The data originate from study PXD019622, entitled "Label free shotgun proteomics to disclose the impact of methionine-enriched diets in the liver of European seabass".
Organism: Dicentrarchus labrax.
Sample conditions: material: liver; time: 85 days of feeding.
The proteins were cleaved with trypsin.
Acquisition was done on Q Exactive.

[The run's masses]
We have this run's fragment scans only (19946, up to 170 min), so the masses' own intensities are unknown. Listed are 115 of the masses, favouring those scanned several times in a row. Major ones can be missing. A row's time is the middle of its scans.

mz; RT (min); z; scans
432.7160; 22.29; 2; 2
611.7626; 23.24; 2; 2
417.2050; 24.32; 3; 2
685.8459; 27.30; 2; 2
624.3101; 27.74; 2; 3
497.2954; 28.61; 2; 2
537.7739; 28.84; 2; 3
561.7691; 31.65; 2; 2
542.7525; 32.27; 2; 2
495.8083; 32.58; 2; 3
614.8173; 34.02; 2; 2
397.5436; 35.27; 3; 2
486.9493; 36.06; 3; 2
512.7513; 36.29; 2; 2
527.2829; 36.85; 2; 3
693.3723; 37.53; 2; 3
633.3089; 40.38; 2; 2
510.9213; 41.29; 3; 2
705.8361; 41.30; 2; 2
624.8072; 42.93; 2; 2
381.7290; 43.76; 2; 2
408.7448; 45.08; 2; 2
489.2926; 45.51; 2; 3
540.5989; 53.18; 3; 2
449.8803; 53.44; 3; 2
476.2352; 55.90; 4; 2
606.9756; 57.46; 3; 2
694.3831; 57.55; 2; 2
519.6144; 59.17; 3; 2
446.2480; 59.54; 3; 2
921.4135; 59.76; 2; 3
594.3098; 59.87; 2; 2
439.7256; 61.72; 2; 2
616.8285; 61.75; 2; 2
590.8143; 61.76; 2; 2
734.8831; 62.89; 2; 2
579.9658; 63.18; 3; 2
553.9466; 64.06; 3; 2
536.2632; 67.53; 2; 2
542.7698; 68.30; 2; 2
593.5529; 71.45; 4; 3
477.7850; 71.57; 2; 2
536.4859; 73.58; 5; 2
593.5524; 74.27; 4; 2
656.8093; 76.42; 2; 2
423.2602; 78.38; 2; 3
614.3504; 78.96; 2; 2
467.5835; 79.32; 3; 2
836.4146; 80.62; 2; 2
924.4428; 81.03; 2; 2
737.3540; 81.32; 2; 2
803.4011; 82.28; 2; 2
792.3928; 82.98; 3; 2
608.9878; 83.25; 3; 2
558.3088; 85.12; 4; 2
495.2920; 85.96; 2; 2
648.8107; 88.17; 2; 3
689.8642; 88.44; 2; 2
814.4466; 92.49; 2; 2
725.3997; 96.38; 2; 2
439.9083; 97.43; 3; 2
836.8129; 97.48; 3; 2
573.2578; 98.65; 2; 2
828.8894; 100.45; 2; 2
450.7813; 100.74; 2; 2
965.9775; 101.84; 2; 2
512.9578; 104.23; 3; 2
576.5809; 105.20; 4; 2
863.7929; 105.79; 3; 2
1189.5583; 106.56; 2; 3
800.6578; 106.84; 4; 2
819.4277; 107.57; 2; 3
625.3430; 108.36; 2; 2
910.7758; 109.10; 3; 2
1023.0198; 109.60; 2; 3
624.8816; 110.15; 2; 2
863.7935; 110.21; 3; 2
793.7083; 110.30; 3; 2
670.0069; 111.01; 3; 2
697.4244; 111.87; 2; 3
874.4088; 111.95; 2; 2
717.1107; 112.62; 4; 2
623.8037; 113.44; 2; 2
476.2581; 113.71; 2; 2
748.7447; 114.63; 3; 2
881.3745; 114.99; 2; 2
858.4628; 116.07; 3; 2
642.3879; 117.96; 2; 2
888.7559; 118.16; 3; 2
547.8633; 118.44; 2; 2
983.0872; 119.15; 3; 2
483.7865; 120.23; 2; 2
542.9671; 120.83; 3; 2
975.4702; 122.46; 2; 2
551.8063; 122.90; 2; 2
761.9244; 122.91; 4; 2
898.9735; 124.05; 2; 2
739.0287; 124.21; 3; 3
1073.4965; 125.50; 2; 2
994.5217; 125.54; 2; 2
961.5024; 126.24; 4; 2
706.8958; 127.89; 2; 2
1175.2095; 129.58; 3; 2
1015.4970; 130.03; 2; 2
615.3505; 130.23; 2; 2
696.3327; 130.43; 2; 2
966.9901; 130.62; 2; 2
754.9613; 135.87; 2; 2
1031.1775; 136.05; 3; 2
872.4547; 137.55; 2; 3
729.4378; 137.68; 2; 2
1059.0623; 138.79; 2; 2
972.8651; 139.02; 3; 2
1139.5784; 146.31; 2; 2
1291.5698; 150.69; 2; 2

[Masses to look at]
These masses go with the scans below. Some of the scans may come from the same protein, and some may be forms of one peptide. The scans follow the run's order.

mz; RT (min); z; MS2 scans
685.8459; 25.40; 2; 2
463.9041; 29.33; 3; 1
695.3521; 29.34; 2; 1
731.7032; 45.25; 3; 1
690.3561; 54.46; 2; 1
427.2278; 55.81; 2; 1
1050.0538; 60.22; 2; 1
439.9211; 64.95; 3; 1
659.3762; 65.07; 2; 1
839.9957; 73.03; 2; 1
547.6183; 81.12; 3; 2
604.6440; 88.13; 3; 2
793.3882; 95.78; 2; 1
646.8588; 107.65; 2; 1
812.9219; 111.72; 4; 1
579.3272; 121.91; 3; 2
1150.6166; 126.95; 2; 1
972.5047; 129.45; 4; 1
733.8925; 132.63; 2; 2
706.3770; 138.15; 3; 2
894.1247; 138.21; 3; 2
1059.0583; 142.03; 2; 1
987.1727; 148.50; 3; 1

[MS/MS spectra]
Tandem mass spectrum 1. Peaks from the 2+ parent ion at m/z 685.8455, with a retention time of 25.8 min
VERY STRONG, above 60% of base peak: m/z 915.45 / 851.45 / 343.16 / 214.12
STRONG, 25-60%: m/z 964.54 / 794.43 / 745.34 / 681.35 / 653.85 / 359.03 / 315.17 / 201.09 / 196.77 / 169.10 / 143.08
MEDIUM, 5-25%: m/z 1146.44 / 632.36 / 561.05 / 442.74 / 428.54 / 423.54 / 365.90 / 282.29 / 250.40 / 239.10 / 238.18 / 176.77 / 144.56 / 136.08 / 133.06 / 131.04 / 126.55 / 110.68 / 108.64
Labelled peaks: 745.34 -> y(6); 915.45 -> y(8) +GI; 143.08 -> b(2) +AA; 214.12 -> b(3) +A; 343.16 -> b(4) +E; 681.35 -> y(6)-CH4SO; 794.43 -> y(7)-CH4SO; 851.45 -> y(8)-CH4SO; 964.54 -> y(9)-CH4SO; 315.17 -> a(4); 653.85 -> precursor-CH4SO++
Match: AAAEIGINATHM[Oxidation]R
Confidence: fairly confident

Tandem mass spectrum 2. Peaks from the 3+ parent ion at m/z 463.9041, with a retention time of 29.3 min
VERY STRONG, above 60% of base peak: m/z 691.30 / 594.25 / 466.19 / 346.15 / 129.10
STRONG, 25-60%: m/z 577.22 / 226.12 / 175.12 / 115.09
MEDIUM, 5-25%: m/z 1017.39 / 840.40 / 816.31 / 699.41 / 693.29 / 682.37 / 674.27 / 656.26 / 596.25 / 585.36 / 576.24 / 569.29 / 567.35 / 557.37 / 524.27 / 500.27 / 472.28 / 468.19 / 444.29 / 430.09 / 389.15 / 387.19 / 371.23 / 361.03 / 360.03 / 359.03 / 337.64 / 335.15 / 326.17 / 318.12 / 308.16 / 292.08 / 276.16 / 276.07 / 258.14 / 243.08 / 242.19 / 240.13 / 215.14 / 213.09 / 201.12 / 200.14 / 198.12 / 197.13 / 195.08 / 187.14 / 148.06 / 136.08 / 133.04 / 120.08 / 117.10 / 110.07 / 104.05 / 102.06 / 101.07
Labelled peaks: 175.12 -> y(1) +R; 335.15 -> y(2) +C[Carbamidomethyl]; 466.19 -> y(3) +M; 594.25 -> y(4) +Q; 691.30 -> y(5) +P; 346.15 -> y(5)++; 242.19 -> b(2) +LK; 371.23 -> b(3) +E; 472.28 -> b(4) +T; 585.36 -> b(5) +L; 699.41 -> b(6) +N; 318.12 -> y(2)-NH3; 576.24 -> y(4)-H2O; 577.22 -> y(4)-NH3; 674.27 -> y(5)-NH3; 337.64 -> y(5)-NH3++; 567.35 -> b(5)-H2O; 682.37 -> b(6)-NH3; 557.37 -> a(5); 187.14 -> TL-CO internal; 197.13 -> TL-H2O internal; 198.12 -> PQ-CO internal; 215.14 -> TL internal; 226.12 -> PQ internal; 240.13 -> KE-H2O internal; 258.14 -> KE internal; 292.08 -> MC[Carbamidomethyl] internal; 101.07 -> imm. Q; 102.06 -> imm. E; 104.05 -> imm. M; 133.04 -> imm. C(cam)
Match: LKETLNPQMC[Carbamidomethyl]R
Confidence: confident

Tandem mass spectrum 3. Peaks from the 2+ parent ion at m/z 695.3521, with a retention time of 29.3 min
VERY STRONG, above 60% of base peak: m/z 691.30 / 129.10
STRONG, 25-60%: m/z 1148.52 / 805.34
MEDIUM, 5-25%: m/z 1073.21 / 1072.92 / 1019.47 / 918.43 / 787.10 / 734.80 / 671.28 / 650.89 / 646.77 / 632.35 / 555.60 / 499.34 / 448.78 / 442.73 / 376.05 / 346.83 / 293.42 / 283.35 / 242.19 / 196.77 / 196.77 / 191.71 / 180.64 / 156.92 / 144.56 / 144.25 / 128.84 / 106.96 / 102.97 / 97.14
Labelled peaks: 691.30 -> y(5); 805.34 -> y(6) +N; 918.43 -> y(7) +L; 1019.47 -> y(8) +T; 1148.52 -> y(9) +E; 242.19 -> b(2) +LK
Match: LKETLNPQMC[Carbamidomethyl]R
Confidence: confident

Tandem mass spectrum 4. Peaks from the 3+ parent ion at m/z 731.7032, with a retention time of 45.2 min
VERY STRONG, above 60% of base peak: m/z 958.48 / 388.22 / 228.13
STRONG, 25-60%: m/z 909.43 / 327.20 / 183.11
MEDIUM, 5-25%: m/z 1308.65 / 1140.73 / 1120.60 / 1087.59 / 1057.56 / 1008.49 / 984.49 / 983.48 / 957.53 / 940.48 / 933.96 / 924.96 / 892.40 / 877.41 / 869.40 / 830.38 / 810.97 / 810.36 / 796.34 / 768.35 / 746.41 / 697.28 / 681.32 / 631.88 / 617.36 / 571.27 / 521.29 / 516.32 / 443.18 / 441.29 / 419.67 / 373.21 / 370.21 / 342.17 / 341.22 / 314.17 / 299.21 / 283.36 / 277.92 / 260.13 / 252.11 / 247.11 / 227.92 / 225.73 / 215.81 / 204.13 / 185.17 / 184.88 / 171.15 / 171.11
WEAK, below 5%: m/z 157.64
Labelled peaks: 204.13 -> y(2) +GK; 388.22 -> y(4) +PS; 516.32 -> y(5) +K; 617.36 -> y(6) +T; 746.41 -> y(7) +E; 958.48 -> y(9) +PD; 1057.56 -> y(10) +V; 1308.65 -> y(12) +NH; 877.41 -> y(16)++; 933.96 -> y(17)++ +I; 983.48 -> y(18)++ +V; 228.13 -> b(3) +GAV; 327.20 -> b(4) +V; 370.21 -> y(4)-H2O; 940.48 -> y(9)-H2O; 924.96 -> y(17)-H2O++; 299.21 -> a(4); 171.11 -> AV internal; 252.11 -> NH internal; 443.18 -> PDET internal; 571.27 -> PDETK internal
Match: GAVVIDC[Carbamidomethyl]GINHVPDETKPSGK
Confidence: confident

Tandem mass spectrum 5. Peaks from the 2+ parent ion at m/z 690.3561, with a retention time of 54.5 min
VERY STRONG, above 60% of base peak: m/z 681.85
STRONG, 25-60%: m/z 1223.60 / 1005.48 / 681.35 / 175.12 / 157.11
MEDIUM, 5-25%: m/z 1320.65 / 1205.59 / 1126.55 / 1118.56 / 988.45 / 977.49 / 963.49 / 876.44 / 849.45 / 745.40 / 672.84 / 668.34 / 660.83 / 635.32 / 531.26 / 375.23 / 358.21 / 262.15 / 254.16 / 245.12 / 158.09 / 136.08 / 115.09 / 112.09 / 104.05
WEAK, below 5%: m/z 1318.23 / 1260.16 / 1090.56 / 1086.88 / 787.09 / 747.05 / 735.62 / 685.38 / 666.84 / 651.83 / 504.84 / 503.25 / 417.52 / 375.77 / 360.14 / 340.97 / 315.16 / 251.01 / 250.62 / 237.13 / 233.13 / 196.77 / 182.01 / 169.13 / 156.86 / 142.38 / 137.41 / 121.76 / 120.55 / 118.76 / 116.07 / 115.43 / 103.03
Labelled peaks: 175.12 -> y(1) +R; 262.15 -> y(2) +S; 375.23 -> y(3) +L; 635.32 -> y(5) +ME; 849.45 -> y(7) +TL; 963.49 -> y(8) +N; 1126.55 -> y(9) +Y; 1223.60 -> y(10) +P; 254.16 -> b(2) +RP; 531.26 -> b(4) +YN; 745.40 -> b(6) +TL; 876.44 -> b(7) +M; 1005.48 -> b(8) +E; 503.25 -> b(8)++; 1118.56 -> b(9) +L; 1205.59 -> b(10) +S; 157.11 -> y(1)-H2O; 158.09 -> y(1)-NH3; 245.12 -> y(2)-NH3; 358.21 -> y(3)-NH3; 237.13 -> b(2)-NH3; 988.45 -> b(8)-NH3; 977.49 -> a(8); 1090.56 -> a(9); 681.35 -> precursor-H2O++; 681.85 -> precursor-NH3++; 104.05 -> imm. M; 112.09 -> imm. R-NH3; 136.08 -> imm. Y
Match: RPYNTLMELSR
Confidence: confident

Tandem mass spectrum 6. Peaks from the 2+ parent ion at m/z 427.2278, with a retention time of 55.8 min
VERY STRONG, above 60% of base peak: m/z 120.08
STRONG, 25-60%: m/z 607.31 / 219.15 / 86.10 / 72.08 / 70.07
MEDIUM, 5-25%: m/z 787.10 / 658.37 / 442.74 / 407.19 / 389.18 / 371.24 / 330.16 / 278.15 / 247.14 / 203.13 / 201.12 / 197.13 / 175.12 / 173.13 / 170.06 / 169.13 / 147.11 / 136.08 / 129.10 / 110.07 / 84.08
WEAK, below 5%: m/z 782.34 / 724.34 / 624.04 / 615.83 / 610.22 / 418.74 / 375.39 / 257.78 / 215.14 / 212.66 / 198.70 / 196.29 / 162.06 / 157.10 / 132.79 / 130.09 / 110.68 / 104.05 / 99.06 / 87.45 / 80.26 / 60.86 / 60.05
Labelled peaks: 147.11 -> y(1) +K; 278.15 -> y(2) +M; 407.19 -> y(3) +E; 607.31 -> y(5) +SI; 247.14 -> b(2) +FV; 129.10 -> y(1)-H2O; 130.09 -> y(1)-NH3; 389.18 -> y(3)-H2O; 219.15 -> a(2); 173.13 -> SI-CO internal; 201.12 -> SI internal; 330.16 -> SIE internal; 60.05 -> imm. S; 72.08 -> imm. V; 84.08 -> imm. K-NH3; 86.10 -> imm. L/I; 104.05 -> imm. M; 120.08 -> imm. F
Match: FVSIEMK
Confidence: fairly confident

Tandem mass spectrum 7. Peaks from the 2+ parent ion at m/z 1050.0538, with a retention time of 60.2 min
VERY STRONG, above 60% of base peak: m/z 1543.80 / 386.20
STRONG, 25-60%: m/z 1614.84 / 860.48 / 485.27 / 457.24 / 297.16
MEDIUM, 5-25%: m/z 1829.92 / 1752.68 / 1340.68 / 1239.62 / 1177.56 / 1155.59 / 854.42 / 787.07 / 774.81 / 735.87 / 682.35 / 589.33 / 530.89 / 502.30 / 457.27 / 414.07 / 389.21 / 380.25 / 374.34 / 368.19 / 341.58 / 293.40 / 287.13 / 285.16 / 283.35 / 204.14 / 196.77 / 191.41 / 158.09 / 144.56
Labelled peaks: 204.14 -> y(2) +GK; 389.21 -> y(4) +NA; 502.30 -> y(5) +I; 589.33 -> y(6) +S; 860.48 -> y(9) +GLT; 1543.80 -> y(15); 1614.84 -> y(16) +A; 386.20 -> b(4); 485.27 -> b(5) +V; 1239.62 -> b(12); 297.16 -> b(3)-H2O; 368.19 -> b(4)-H2O; 457.27 -> a(5); 285.16 -> NAV internal; 287.13 -> TNA internal
Match: VTNAVAPEKDVDGLTSINAGK
Confidence: fairly confident

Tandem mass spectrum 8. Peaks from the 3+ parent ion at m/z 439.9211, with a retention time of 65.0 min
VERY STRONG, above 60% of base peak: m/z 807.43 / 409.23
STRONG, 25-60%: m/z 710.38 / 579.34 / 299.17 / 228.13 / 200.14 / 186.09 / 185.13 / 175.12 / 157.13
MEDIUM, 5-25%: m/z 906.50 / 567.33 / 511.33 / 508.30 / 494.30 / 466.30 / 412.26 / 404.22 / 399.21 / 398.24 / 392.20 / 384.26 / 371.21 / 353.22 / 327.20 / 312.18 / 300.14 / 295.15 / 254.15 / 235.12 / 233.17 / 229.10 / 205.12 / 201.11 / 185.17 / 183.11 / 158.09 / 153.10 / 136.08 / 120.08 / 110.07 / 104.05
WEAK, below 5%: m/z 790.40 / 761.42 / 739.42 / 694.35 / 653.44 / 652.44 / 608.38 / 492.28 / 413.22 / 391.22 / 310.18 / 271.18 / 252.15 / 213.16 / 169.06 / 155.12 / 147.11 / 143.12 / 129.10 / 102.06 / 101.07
Labelled peaks: 175.12 -> y(1) +R; 312.18 -> y(2) +H; 409.23 -> y(3) +P; 205.12 -> y(3)++; 508.30 -> y(4) +V; 579.34 -> y(5) +A; 710.38 -> y(6) +M; 807.43 -> y(7) +P; 404.22 -> y(7)++; 906.50 -> y(8) +V; 185.13 -> b(2) +LA; 299.17 -> b(3) +N; 412.26 -> b(4) +I; 511.33 -> b(5) +V; 608.38 -> b(6) +P; 739.42 -> b(7) +M; 158.09 -> y(1)-NH3; 295.15 -> y(2)-NH3; 391.22 -> y(3)-H2O; 392.20 -> y(3)-NH3; 790.40 -> y(7)-NH3; 494.30 -> b(5)-NH3; 157.13 -> a(2); 271.18 -> a(3); 384.26 -> a(4); 185.17 -> IV-CO internal; 186.09 -> AN internal; 200.14 -> NI-CO internal; 201.11 -> PM-CO internal; 213.16 -> IV internal; 228.13 -> NI internal; 229.10 -> PM internal; 235.12 -> PH internal; 300.14 -> PMA internal; 327.20 -> NIV internal; 398.24 -> ANIV internal; 399.21 -> VPMA internal; 104.05 -> imm. M; 110.07 -> imm. H
Match: LANIVPMAVPHR
Confidence: confident

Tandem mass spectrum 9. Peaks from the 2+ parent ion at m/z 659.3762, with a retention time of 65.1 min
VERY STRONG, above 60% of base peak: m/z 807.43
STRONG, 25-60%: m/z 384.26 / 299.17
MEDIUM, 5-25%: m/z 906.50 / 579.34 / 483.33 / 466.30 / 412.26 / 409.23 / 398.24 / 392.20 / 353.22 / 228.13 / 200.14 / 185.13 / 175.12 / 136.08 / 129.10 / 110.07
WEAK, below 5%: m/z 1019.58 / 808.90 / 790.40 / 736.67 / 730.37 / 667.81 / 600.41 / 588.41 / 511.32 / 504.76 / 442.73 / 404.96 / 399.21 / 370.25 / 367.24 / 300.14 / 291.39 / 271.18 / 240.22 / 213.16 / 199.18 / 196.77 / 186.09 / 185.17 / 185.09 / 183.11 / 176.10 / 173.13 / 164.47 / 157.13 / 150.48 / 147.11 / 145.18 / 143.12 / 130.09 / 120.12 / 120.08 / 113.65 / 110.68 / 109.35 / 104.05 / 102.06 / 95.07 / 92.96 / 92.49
Same neutral mass as scan 8, at another charge and at about the same time. Recurring here: scan 8's b(3), b(4), b(5), y(1), y(3), y(5), y(7) and y(8).
Labelled peaks: 175.12 -> y(1) +R; 409.23 -> y(3) +PH; 579.34 -> y(5) +AV; 807.43 -> y(7) +PM; 906.50 -> y(8) +V; 1019.58 -> y(9) +I; 185.13 -> b(2) +LA; 299.17 -> b(3) +N; 412.26 -> b(4) +I; 511.32 -> b(5) +V; 392.20 -> y(3)-NH3; 790.40 -> y(7)-NH3; 157.13 -> a(2); 271.18 -> a(3); 384.26 -> a(4); 483.33 -> a(5); 185.17 -> IV-CO internal; 186.09 -> AN internal; 200.14 -> NI-CO internal; 213.16 -> IV internal; 228.13 -> NI internal; 300.14 -> PMA internal; 398.24 -> ANIV internal; 399.21 -> VPMA internal; 104.05 -> imm. M; 110.07 -> imm. H
Match: LANIVPMAVPHR
Confidence: confident

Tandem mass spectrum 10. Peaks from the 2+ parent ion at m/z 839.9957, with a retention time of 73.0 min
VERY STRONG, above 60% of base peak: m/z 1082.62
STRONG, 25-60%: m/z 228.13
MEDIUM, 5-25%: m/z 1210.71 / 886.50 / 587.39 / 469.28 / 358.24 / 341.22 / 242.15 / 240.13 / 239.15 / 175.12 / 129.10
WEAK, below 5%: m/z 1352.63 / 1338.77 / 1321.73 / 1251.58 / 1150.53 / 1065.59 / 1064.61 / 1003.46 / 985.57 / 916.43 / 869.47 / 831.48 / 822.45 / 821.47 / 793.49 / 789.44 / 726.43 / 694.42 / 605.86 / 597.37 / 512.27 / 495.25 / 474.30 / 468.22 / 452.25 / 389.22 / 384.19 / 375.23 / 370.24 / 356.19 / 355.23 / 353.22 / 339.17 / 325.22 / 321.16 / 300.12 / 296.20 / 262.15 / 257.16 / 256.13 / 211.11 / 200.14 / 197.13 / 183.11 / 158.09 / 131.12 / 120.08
Labelled peaks: 175.12 -> y(1) +R; 262.15 -> y(2) +S; 375.23 -> y(3) +I; 474.30 -> y(4) +V; 587.39 -> y(5) +I; 789.44 -> y(7) +SD; 886.50 -> y(8) +P; 985.57 -> y(9) +V; 1082.62 -> y(10) +P; 1210.71 -> y(11) +K; 605.86 -> y(11)++; 1338.77 -> y(12) +Q; 726.43 -> y(13)++ +L; 228.13 -> b(2) +LN; 341.22 -> b(3) +L; 469.28 -> b(4) +Q; 597.37 -> b(5) +K; 694.42 -> b(6) +P; 793.49 -> b(7) +V; 158.09 -> y(1)-NH3; 869.47 -> y(8)-NH3; 1064.61 -> y(10)-H2O; 1065.59 -> y(10)-NH3; 1321.73 -> y(12)-NH3; 211.11 -> b(2)-NH3; 452.25 -> b(4)-NH3; 200.14 -> a(2); 831.48 -> precursor-NH3++; 197.13 -> PV internal; 242.15 -> LQ internal; 257.16 -> QK internal; 300.12 -> PSD internal; 325.22 -> KPV internal; 356.19 -> NLQ internal; 370.24 -> LQK internal; 512.27 -> PSDIV internal
Match: LNLQKPVPSDIVISR
Confidence: confident

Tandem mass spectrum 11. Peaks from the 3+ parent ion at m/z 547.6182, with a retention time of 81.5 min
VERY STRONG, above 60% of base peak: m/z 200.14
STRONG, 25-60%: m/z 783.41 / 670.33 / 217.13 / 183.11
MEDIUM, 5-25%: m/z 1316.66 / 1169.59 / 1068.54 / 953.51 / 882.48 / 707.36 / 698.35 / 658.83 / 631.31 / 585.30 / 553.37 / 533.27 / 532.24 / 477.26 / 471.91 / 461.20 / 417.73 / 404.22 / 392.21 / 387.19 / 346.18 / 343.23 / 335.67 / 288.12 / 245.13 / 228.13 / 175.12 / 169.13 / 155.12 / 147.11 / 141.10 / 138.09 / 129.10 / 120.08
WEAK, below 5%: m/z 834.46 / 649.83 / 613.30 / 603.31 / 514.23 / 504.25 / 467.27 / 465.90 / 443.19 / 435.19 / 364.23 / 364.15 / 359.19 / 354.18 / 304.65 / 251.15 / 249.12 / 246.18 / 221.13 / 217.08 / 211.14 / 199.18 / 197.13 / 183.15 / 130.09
Labelled peaks: 175.12 -> y(1) +R; 404.22 -> y(3) +TQ; 533.27 -> y(4) +E; 670.33 -> y(5) +H; 335.67 -> y(5)++; 783.41 -> y(6) +I; 392.21 -> y(6)++; 882.48 -> y(7) +V; 953.51 -> y(8) +A; 477.26 -> y(8)++; 1068.54 -> y(9) +D; 1169.59 -> y(10) +T; 585.30 -> y(10)++; 1316.66 -> y(11) +F; 658.83 -> y(11)++; 707.36 -> y(12)++ +P; 471.91 -> y(12)+++; 228.13 -> b(2) +NL; 649.83 -> y(11)-H2O++; 698.35 -> y(12)-H2O++; 200.14 -> a(2); 183.15 -> LP-CO internal; 211.14 -> LP internal; 217.08 -> TD internal; 217.13 -> PF-CO internal; 221.13 -> FT-CO internal; 245.13 -> PF internal; 249.12 -> FT internal; 251.15 -> IH internal; 288.12 -> TDA internal; 346.18 -> PFT internal; 364.15 -> FTD internal; 387.19 -> TDAV internal; 435.19 -> FTDA internal; 461.20 -> PFTD internal; 532.24 -> PFTDA internal; 631.31 -> PFTDAV internal; 120.08 -> imm. F
Match: NLPFTDAVIHETQR
Confidence: confident

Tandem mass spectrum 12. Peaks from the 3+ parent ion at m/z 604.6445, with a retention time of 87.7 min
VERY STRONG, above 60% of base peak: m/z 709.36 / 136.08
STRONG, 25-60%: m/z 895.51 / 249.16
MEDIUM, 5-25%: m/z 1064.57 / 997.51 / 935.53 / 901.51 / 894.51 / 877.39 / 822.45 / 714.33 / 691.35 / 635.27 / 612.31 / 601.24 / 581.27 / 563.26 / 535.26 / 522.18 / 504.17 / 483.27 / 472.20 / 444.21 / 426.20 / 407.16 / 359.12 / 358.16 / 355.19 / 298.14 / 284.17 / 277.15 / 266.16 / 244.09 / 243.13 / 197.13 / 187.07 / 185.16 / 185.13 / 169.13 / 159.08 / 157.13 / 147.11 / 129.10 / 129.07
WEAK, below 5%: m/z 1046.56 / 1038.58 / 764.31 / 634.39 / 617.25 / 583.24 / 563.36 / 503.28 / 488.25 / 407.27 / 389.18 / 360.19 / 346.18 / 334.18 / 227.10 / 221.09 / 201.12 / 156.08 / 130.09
Labelled peaks: 147.11 -> y(1) +K; 284.17 -> y(2) +H; 483.27 -> y(4) +AQ; 612.31 -> y(5) +E; 709.36 -> y(6) +P; 355.19 -> y(6)++; 822.45 -> y(7) +L; 935.53 -> y(8) +L; 1064.57 -> y(9) +E; 277.15 -> b(2) +IY; 334.18 -> b(3) +G; 635.27 -> b(6) +ADD; 877.39 -> b(8) +IE; 129.10 -> y(1)-H2O; 130.09 -> y(1)-NH3; 266.16 -> y(2)-H2O; 691.35 -> y(6)-H2O; 346.18 -> y(6)-H2O++; 1046.56 -> y(9)-H2O; 617.25 -> b(6)-H2O; 249.16 -> a(2); 129.07 -> GA internal; 159.08 -> AD-CO internal; 187.07 -> AD internal; 221.09 -> YG internal; 227.10 -> PE internal; 243.13 -> IE internal; 244.09 -> GAD internal; 298.14 -> PEA internal; 358.16 -> DIE internal; 359.12 -> GADD internal; 407.16 -> YGAD internal; 426.20 -> PEAQ internal; 563.26 -> PEAQH internal; 136.08 -> imm. Y
Match: IYGADDIELLPEAQHK
Confidence: confident
Probable second peptide in the scan: LAQPYAGVFLK, 2+, precursor 603.85. Ions: 185.13 -> b(2); 407.27 -> y(3); 563.36 -> y(5); 634.39 -> y(6); 894.51 -> y(8)

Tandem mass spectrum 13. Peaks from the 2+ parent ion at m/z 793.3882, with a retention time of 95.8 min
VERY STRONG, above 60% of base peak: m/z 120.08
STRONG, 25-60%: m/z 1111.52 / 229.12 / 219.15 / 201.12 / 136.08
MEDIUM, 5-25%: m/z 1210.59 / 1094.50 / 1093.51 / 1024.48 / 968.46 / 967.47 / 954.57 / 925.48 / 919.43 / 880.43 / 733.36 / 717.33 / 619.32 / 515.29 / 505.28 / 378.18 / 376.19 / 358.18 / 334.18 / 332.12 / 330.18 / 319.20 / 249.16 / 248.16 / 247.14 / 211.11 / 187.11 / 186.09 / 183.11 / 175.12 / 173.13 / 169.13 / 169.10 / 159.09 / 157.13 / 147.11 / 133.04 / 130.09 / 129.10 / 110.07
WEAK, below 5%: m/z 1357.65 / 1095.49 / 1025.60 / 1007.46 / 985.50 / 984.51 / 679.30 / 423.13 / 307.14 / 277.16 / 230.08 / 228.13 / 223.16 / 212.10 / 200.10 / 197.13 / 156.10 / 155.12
Labelled peaks: 147.11 -> y(1) +K; 248.16 -> y(2) +T; 319.20 -> y(3) +A; 505.28 -> y(4) +W; 733.36 -> y(6) +NN; 880.43 -> y(7) +F; 1024.48 -> y(9) +GS; 1111.52 -> y(10) +S; 1210.59 -> y(11) +V; 1357.65 -> y(12) +F; 229.12 -> b(2) +EV; 376.19 -> b(3) +F; 129.10 -> y(1)-H2O; 130.09 -> y(1)-NH3; 1007.46 -> y(9)-NH3; 1093.51 -> y(10)-H2O; 1094.50 -> y(10)-NH3; 211.11 -> b(2)-H2O; 358.18 -> b(3)-H2O; 201.12 -> a(2); 169.10 -> VS-H2O internal; 187.11 -> VS internal; 219.15 -> VF-CO internal; 247.14 -> VF internal; 334.18 -> FVS internal; 120.08 -> imm. F; 159.09 -> imm. W
Match: EVFVSGSFNNWATK
Confidence: confident

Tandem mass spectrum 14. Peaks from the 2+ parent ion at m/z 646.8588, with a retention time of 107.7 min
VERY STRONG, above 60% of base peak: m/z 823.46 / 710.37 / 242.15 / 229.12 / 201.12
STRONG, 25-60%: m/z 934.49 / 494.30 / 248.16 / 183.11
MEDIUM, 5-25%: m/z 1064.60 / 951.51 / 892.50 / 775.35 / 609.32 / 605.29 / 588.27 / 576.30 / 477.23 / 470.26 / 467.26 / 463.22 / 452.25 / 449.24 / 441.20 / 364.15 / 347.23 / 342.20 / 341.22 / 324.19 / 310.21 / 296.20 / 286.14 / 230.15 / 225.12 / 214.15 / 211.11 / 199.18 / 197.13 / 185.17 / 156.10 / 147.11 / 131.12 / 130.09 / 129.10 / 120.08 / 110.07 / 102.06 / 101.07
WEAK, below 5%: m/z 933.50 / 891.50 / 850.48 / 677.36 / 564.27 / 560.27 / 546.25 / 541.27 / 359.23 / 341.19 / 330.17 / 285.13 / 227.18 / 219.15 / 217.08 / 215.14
Labelled peaks: 147.11 -> y(1) +K; 248.16 -> y(2) +T; 347.23 -> y(3) +V; 494.30 -> y(4) +F; 609.32 -> y(5) +D; 710.37 -> y(6) +T; 823.46 -> y(7) +I; 951.51 -> y(8) +Q; 1064.60 -> y(9) +L; 229.12 -> b(2) +EV; 342.20 -> b(3) +L; 470.26 -> b(4) +Q; 129.10 -> y(1)-H2O; 130.09 -> y(1)-NH3; 230.15 -> y(2)-H2O; 933.50 -> y(8)-H2O; 934.49 -> y(8)-NH3; 467.26 -> y(8)-H2O++; 211.11 -> b(2)-H2O; 324.19 -> b(3)-H2O; 452.25 -> b(4)-H2O; 102.06 -> a(1); 201.12 -> a(2); 197.13 -> IT-H2O internal; 214.15 -> LQ-CO internal; 215.14 -> IT internal; 217.08 -> TD internal; 242.15 -> LQ internal; 330.17 -> ITD internal; 341.22 -> VLQ internal; 364.15 -> TDF internal; 463.22 -> TDFV internal; 477.23 -> ITDF internal; 101.07 -> imm. Q; 120.08 -> imm. F
Match: EVLQITDFVTK
Confidence: confident

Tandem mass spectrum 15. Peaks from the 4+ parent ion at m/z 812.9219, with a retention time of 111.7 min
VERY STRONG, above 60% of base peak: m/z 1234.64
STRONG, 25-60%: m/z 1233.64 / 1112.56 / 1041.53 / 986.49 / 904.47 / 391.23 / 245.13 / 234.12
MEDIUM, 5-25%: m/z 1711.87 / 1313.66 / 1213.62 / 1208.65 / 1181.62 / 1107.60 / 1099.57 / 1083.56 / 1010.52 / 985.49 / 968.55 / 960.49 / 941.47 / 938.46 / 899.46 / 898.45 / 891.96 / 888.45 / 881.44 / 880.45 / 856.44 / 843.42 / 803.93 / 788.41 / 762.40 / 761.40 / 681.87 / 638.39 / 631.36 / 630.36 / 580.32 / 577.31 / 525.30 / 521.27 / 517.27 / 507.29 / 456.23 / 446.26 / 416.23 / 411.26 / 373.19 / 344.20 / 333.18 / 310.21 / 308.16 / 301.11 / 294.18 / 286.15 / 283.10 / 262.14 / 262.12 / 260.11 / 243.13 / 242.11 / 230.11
Labelled peaks: 262.14 -> y(2) +DK; 333.18 -> y(3) +A; 446.26 -> y(4) +L; 904.47 -> y(9); 1041.53 -> y(10) +H; 521.27 -> y(10)++; 1112.56 -> y(11) +A; 1711.87 -> y(17); 856.44 -> y(17)++; 891.96 -> y(18)++ +A; 960.49 -> y(19)++ +H; 1181.62 -> y(23)++; 245.13 -> b(2) +LM; 373.19 -> b(3) +Q; 1083.56 -> b(10); 456.23 -> b(4)-H2O; 283.10 -> EGN-H2O internal; 301.11 -> EGN internal; 344.20 -> PVF internal; 580.32 -> PVFVH internal
Match: LMQTLEGNPVFVHAGPFANIAHGNSSILADK
Confidence: fairly confident

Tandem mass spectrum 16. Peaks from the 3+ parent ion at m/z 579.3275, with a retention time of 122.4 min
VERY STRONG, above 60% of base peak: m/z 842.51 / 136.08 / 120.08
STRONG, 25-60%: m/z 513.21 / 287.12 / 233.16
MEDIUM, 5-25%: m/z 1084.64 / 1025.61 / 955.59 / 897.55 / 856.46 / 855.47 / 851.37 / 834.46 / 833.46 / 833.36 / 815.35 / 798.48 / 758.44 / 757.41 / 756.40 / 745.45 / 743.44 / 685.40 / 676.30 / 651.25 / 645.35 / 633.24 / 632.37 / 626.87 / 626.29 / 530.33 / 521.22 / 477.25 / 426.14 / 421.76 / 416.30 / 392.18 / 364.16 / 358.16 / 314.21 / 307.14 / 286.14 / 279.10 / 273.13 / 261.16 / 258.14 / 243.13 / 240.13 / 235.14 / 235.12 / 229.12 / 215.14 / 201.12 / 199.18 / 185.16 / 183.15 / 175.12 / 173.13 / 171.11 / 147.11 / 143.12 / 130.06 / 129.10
Labelled peaks: 175.12 -> y(1) +R; 416.30 -> y(3) +KI; 632.37 -> y(5) +TD; 745.45 -> y(6) +I; 842.51 -> y(7) +P; 421.76 -> y(7)++; 955.59 -> y(8) +L; 1084.64 -> y(9) +E; 261.16 -> b(2) +FL; 233.16 -> a(2); 201.12 -> DL-CO internal; 215.14 -> IT internal; 229.12 -> DL internal; 243.13 -> LE internal; 279.10 -> YD internal; 358.16 -> DLE internal; 392.18 -> LYD internal; 521.22 -> YDLE internal; 120.08 -> imm. F; 136.08 -> imm. Y
Match: FLYDLELPITDKIR
Confidence: confident
Probable second peptide in the scan: VGELIDLLER, 2+, precursor 578.83. Ions: 286.14 -> b(3); 530.33 -> y(4); 645.35 -> y(5); 758.44 -> y(6)

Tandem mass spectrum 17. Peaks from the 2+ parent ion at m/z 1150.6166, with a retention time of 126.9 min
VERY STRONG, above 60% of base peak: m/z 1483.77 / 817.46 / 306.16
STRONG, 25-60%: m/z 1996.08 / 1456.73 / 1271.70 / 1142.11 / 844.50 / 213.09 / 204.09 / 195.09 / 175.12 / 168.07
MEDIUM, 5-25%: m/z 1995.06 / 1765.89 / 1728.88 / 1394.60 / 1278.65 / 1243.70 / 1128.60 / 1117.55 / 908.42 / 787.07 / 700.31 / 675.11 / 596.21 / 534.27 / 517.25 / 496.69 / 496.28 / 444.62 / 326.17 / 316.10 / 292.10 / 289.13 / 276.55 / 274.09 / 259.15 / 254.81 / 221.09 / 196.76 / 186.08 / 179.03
Labelled peaks: 175.12 -> y(1) +R; 306.16 -> y(2) +M; 534.27 -> y(4) +VE; 817.46 -> y(7) +LAV; 1456.73 -> y(13); 844.50 -> b(8); 1271.70 -> b(12); 1483.77 -> b(14) +PD; 1995.06 -> b(19); 289.13 -> y(2)-NH3; 517.25 -> y(4)-NH3; 1243.70 -> a(12); 1142.11 -> precursor-NH3++; 213.09 -> PD internal; 326.17 -> PDL internal; 496.28 -> PDLAV internal; 1996.08 -> b(19) M+1
Match: RFVGLGTLPMQAPDLAVVEMR
Confidence: fairly confident

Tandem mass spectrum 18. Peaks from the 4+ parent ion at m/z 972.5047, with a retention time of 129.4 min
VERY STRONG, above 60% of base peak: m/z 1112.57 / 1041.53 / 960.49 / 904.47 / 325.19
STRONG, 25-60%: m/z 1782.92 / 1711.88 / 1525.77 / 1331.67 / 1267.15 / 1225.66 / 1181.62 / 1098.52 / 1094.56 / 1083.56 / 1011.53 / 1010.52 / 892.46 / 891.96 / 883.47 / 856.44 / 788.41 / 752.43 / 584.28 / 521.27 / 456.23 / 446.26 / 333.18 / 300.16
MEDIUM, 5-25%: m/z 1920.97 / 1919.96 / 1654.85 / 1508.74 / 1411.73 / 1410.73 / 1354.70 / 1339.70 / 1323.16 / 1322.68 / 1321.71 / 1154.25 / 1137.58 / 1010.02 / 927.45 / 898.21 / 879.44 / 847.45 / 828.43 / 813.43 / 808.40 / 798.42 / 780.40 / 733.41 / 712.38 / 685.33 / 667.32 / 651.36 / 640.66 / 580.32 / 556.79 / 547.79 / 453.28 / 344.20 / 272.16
Relative to scan 15, the neutral mass is about 638.33 Da heavier. Recurring here: scan 15's y(9), y(10), y(10)++, y(17), y(17)++, y(18)++, y(19)++ and y(23)++. Shifted by that mass: scan 15's b(2) to 883.47 (b(8) here), b(3) to 1011.53 (b(9) here).
Labelled peaks: 333.18 -> y(3) +ADK; 446.26 -> y(4) +L; 733.41 -> y(7) +SSI; 847.45 -> y(8) +N; 904.47 -> y(9) +G; 1041.53 -> y(10) +H; 521.27 -> y(10)++; 1339.70 -> y(13) +NIA; 1410.73 -> y(14) +A; 1654.85 -> y(16) +PF; 1711.88 -> y(17) +G; 856.44 -> y(17)++; 1782.92 -> y(18) +A; 891.96 -> y(18)++; 1919.96 -> y(19) +H; 960.49 -> y(19)++; 640.66 -> y(19)+++; 1010.02 -> y(20)++ +V; 1083.56 -> y(21)++ +F; 1181.62 -> y(23)++ +PV; 1267.15 -> y(25)++ +GN; 300.16 -> b(3) +DAI; 752.43 -> b(7); 883.47 -> b(8) +M; 1011.53 -> b(9) +Q; 1112.57 -> b(10) +T; 556.79 -> b(10)++; 1225.66 -> b(11) +L; 1354.70 -> b(12) +E; 1411.73 -> b(13) +G; 1525.77 -> b(14) +N; 1331.67 -> b(25)++; 1322.68 -> y(13)-NH3; 1094.56 -> b(10)-H2O; 547.79 -> b(10)-H2O++; 1508.74 -> b(14)-NH3; 1323.16 -> b(25)-NH3++; 272.16 -> a(3); 325.19 -> PNL internal; 344.20 -> PVF internal; 453.28 -> IKPN internal; 456.23 -> PNLM internal; 580.32 -> PVFVH internal; 584.28 -> PNLMQ internal; 651.36 -> PVFVHA internal; 685.33 -> PNLMQT internal; 892.46 -> y(18)++ M+1; 1010.52 -> y(20)++ M+1; 1920.97 -> y(19) M+1
Match: DAIKPNLMQTLEGNPVFVHAGPFANIAHGNSSILADK
Confidence: confident

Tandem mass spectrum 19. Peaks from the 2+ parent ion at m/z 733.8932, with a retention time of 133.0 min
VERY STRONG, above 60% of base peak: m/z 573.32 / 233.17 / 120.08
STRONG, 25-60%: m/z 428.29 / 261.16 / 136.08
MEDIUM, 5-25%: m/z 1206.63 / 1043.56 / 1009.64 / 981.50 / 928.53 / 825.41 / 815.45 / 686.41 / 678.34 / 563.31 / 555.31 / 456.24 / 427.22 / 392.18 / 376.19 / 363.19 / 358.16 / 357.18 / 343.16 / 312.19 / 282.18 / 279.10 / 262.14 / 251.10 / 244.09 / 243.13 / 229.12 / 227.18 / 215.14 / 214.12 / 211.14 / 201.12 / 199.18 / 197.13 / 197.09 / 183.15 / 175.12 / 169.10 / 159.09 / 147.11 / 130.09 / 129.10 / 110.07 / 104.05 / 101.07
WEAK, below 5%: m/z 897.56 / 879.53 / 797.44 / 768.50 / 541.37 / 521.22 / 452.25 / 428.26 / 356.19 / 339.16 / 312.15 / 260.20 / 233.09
Against scan 16, the neutral mass is about 269.19 Da lighter. Shared peaks include that scan's b(2). Moved by the same mass: that scan's y(3) to 147.11 (y(1) here), y(5) to 363.19 (y(3) here), y(7) to 573.32 (y(5) here), y(8) to 686.41 (y(6) here), y(9) to 815.45 (y(7) here).
Labelled peaks: 147.11 -> y(1) +K; 262.14 -> y(2) +D; 363.19 -> y(3) +T; 573.32 -> y(5) +PI; 686.41 -> y(6) +L; 815.45 -> y(7) +E; 928.53 -> y(8) +L; 1043.56 -> y(9) +D; 1206.63 -> y(10) +Y; 261.16 -> b(2) +FL; 129.10 -> y(1)-H2O; 130.09 -> y(1)-NH3; 555.31 -> y(5)-H2O; 797.44 -> y(7)-H2O; 233.17 -> a(2); 183.15 -> LP-CO internal; 197.13 -> IT-H2O internal; 201.12 -> DL-CO internal; 211.14 -> LP internal; 215.14 -> IT internal; 229.12 -> DL internal; 243.13 -> LE internal; 251.10 -> YD-CO internal; 279.10 -> YD internal; 312.19 -> PIT internal; 358.16 -> DLE internal; 392.18 -> LYD internal; 427.22 -> PITD internal; 521.22 -> YDLE internal; 120.08 -> imm. F; 136.08 -> imm. Y
Match: FLYDLELPITDK
Confidence: confident
Probable second peptide in the scan: VNEILQNILPALK, 2+, precursor 732.94. Ions: 214.12 -> b(2); 260.20 -> y(2); 343.16 -> b(3); 428.29 -> y(4); 456.24 -> b(4); 541.37 -> y(5); 768.50 -> y(7); 1009.64 -> y(9)

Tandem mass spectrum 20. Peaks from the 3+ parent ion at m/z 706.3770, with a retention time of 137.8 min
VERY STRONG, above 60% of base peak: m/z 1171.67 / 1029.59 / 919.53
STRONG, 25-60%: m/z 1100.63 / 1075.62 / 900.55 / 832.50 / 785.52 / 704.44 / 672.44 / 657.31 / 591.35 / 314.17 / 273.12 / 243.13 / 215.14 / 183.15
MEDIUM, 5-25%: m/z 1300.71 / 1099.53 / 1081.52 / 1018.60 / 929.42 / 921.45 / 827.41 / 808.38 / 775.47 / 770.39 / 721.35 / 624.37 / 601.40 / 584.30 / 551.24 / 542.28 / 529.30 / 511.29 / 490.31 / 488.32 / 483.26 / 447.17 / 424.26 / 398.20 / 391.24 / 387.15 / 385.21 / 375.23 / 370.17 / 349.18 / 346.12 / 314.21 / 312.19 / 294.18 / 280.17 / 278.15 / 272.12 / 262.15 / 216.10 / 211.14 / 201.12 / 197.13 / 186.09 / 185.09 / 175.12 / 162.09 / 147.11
Labelled peaks: 147.11 -> y(1) +K; 278.15 -> y(2) +M; 391.24 -> y(3) +L; 490.31 -> y(4) +V; 591.35 -> y(5) +T; 704.44 -> y(6) +L; 775.47 -> y(7) +A; 832.50 -> y(8) +G; 919.53 -> y(9) +S; 1018.60 -> y(10) +V; 1075.62 -> y(11) +G; 273.12 -> b(3) +SGQ; 370.17 -> b(4) +P; 483.26 -> b(5) +I; 584.30 -> b(6) +T; 929.42 -> b(9) +TED; 1099.53 -> b(11) +LG; 1171.67 -> y(12)-NH3; 1081.52 -> b(11)-H2O; 183.15 -> PI-CO internal; 186.09 -> GQ internal; 197.13 -> IT-H2O internal; 201.12 -> TV internal; 211.14 -> PI internal; 215.14 -> IT internal; 216.10 -> SGA internal; 294.18 -> PIT-H2O internal; 312.19 -> PIT internal; 314.21 -> LTV internal; 346.12 -> TED internal; 385.21 -> DLGV internal; 447.17 -> TTED internal; 542.28 -> PITTE internal; 657.31 -> PITTED internal
Match: SGQPITTEDLGVSGALTVLMK
Confidence: confident

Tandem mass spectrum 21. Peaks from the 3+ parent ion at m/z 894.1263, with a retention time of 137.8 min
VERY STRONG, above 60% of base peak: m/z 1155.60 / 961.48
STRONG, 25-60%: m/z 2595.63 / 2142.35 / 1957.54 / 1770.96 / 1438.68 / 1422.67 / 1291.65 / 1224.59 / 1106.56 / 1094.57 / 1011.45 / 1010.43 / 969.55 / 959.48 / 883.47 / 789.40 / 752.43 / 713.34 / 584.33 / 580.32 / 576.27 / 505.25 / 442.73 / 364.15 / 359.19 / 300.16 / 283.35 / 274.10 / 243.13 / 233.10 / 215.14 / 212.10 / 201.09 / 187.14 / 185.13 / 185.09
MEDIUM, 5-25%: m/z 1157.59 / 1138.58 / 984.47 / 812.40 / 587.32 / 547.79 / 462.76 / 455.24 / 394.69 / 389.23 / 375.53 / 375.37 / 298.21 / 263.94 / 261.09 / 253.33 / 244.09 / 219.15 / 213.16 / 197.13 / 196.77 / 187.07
Against scan 18, the neutral mass is about 1206.63 Da lighter. The peaks in common include that scan's b(3), b(7) and b(8). Shifted by that mass: that scan's y(17) to 505.25 (y(5) here), y(18) to 576.27 (y(6) here), y(19) to 713.34 (y(7) here).
Labelled peaks: 505.25 -> y(5); 576.27 -> y(6) +A; 713.34 -> y(7) +H; 812.40 -> y(8) +V; 959.48 -> y(9) +F; 1155.60 -> y(11) +PV; 187.07 -> b(2) +DA; 300.16 -> b(3) +I; 752.43 -> b(7); 883.47 -> b(8) +M; 1138.58 -> y(11)-NH3; 1438.68 -> y(14)-NH3; 1094.57 -> b(10)-H2O; 547.79 -> b(10)-H2O++; 455.24 -> FVHA internal; 580.32 -> PVFVH internal
Match: DAIKPNLMQTLEGNPVFVHAGPFAN
Confidence: fairly confident

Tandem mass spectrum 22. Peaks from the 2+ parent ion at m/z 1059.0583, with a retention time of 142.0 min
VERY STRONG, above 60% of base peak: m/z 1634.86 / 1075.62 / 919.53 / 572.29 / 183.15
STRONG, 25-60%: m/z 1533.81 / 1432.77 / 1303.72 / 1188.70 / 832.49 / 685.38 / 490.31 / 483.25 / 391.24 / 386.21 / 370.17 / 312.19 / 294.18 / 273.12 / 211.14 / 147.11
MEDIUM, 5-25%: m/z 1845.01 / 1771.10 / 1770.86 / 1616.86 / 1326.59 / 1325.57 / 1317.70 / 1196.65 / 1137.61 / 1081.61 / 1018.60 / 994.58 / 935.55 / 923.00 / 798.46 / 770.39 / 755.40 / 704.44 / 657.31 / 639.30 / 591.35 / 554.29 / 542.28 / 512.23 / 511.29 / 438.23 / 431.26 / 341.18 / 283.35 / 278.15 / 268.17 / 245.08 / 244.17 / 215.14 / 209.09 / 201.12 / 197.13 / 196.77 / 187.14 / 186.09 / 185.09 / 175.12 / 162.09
The same neutral mass as scan 20, in a different charge state, but 4 min later. Shared peaks include scan 20's y(3), y(4), y(5), y(6), y(8), y(9), y(10) and y(11).
Labelled peaks: 147.11 -> y(1) +K; 278.15 -> y(2) +M; 391.24 -> y(3) +L; 490.31 -> y(4) +V; 591.35 -> y(5) +T; 704.44 -> y(6) +L; 832.49 -> y(8) +GA; 919.53 -> y(9) +S; 1018.60 -> y(10) +V; 1075.62 -> y(11) +G; 1188.70 -> y(12) +L; 1303.72 -> y(13) +D; 1432.77 -> y(14) +E; 1533.81 -> y(15) +T; 1634.86 -> y(16) +T; 1845.01 -> y(18) +PI; 923.00 -> y(18)++; 273.12 -> b(3) +SGQ; 370.17 -> b(4) +P; 483.25 -> b(5) +I; 1616.86 -> y(16)-H2O; 183.15 -> PI-CO internal; 186.09 -> GQ internal; 187.14 -> IT-CO internal; 197.13 -> IT-H2O internal; 201.12 -> TV internal; 211.14 -> PI internal; 215.14 -> IT internal; 245.08 -> ED internal; 294.18 -> PIT-H2O internal; 312.19 -> PIT internal; 542.28 -> PITTE internal; 657.31 -> PITTED internal
Match: SGQPITTEDLGVSGALTVLMK
Confidence: confident

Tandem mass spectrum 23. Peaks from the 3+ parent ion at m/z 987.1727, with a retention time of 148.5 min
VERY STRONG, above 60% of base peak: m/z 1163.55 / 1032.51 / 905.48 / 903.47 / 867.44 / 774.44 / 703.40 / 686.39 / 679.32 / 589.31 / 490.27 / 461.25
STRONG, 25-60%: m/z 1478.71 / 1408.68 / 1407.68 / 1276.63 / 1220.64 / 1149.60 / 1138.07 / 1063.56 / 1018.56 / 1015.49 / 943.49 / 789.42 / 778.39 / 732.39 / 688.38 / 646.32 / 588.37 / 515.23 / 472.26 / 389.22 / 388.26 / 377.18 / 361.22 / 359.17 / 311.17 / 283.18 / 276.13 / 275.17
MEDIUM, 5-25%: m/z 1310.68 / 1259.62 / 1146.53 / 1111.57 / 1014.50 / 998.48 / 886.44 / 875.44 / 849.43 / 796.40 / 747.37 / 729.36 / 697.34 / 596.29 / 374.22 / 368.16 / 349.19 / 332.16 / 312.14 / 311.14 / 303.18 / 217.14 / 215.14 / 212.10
Labelled peaks: 275.17 -> y(3) +GAK; 388.26 -> y(4) +L; 588.37 -> y(6) +TV; 703.40 -> y(7) +N[Deamidated]; 774.44 -> y(8) +A; 905.48 -> y(9) +M; 1018.56 -> y(10) +L; 1149.60 -> y(11) +M; 1220.64 -> y(12) +A; 646.32 -> b(6); 747.37 -> b(7) +T; 943.49 -> b(9) +PV; 1310.68 -> b(14); 311.14 -> b(3)-H2O; 368.16 -> b(4)-H2O; 515.23 -> b(5)-H2O; 729.36 -> b(7)-H2O; 212.10 -> PGG internal; 276.13 -> AGF internal; 311.17 -> VPGG internal; 332.16 -> MTV internal; 389.22 -> AGFI internal
Match: EQAGFITPVPGGVGPMTVAMLMAN[Deamidated]TVLGAK at M+1
Confidence: fairly confident

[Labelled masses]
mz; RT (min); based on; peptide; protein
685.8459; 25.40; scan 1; AAAEIGINATHM[Oxidation]R; C-1-tetrahydrofolate synthase, cytoplasmic (A0A8C4EHT1)
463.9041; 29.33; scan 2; LKETLNPQMC[Carbamidomethyl]R; Cytochrome P450 2K1 (A0A8C4HX89)
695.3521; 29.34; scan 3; LKETLNPQMC[Carbamidomethyl]R; Cytochrome P450 2K1 (A0A8C4HX89)
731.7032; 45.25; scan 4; GAVVIDC[Carbamidomethyl]GINHVPDETKPSGK; C-1-tetrahydrofolate synthase, cytoplasmic (A0A8C4EHT1)
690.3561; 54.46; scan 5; RPYNTLMELSR; Cytochrome P450 2K1 (A0A8C4HX89)
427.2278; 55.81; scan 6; FVSIEMK; cnpy3
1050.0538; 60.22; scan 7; VTNAVAPEKDVDGLTSINAGK; C-1-tetrahydrofolate synthase, cytoplasmic (A0A8C4EHT1)
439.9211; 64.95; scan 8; LANIVPMAVPHR; Cytochrome P450 2K1 (A0A8C4HX89)
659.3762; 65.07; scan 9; LANIVPMAVPHR; Cytochrome P450 2K1 (A0A8C4HX89)
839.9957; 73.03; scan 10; LNLQKPVPSDIVISR; C-1-tetrahydrofolate synthase, cytoplasmic (A0A8C4EHT1)
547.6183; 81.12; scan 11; NLPFTDAVIHETQR; Cytochrome P450 2K1 (A0A8C4HX89)
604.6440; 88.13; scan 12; IYGADDIELLPEAQHK; C-1-tetrahydrofolate synthase, cytoplasmic (A0A8C4EHT1)
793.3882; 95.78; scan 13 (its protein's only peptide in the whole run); EVFVSGSFNNWATK; prkab1b (rests on one peptide)
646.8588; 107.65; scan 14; EVLQITDFVTK; Cytochrome P450 2K1 (A0A8C4HX89)
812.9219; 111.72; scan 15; LMQTLEGNPVFVHAGPFANIAHGNSSILADK; C-1-tetrahydrofolate synthase, cytoplasmic (A0A8C4EHT1)
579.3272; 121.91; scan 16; FLYDLELPITDKIR; C-1-tetrahydrofolate synthase, cytoplasmic (A0A8C4EHT1)
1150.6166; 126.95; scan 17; RFVGLGTLPMQAPDLAVVEMR; acmsd
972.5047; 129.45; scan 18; DAIKPNLMQTLEGNPVFVHAGPFANIAHGNSSILADK; C-1-tetrahydrofolate synthase, cytoplasmic (A0A8C4EHT1)
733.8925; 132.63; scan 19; FLYDLELPITDK; C-1-tetrahydrofolate synthase, cytoplasmic (A0A8C4EHT1)
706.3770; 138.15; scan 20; SGQPITTEDLGVSGALTVLMK; C-1-tetrahydrofolate synthase, cytoplasmic (A0A8C4EHT1)
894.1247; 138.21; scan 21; DAIKPNLMQTLEGNPVFVHAGPFAN; C-1-tetrahydrofolate synthase, cytoplasmic (A0A8C4EHT1)
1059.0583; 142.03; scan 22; SGQPITTEDLGVSGALTVLMK; C-1-tetrahydrofolate synthase, cytoplasmic (A0A8C4EHT1)
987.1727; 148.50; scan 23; EQAGFITPVPGGVGPMTVAMLMAN[Deamidated]TVLGAK at M+1; C-1-tetrahydrofolate synthase, cytoplasmic (A0A8C4EHT1)

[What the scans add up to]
- Scans 1, 4, 7, 10, 12, 15, 16, 18, 19, 20, 21, 22 and 23: 12 peptides of C-1-tetrahydrofolate synthase, cytoplasmic (A0A8C4EHT1). These scans cover residues 96-108, 151-171, 267-287, 300-329, 347-361, 633-690, 845-858 and 864-879 of its 966 residues.
- Scans 2, 3, 5, 8, 9, 11 and 14: 5 peptides of Cytochrome P450 2K1 (A0A8C4HX89). These scans cover residues 62-72, 244-254, 263-273 and 357-382 of its 504 residues.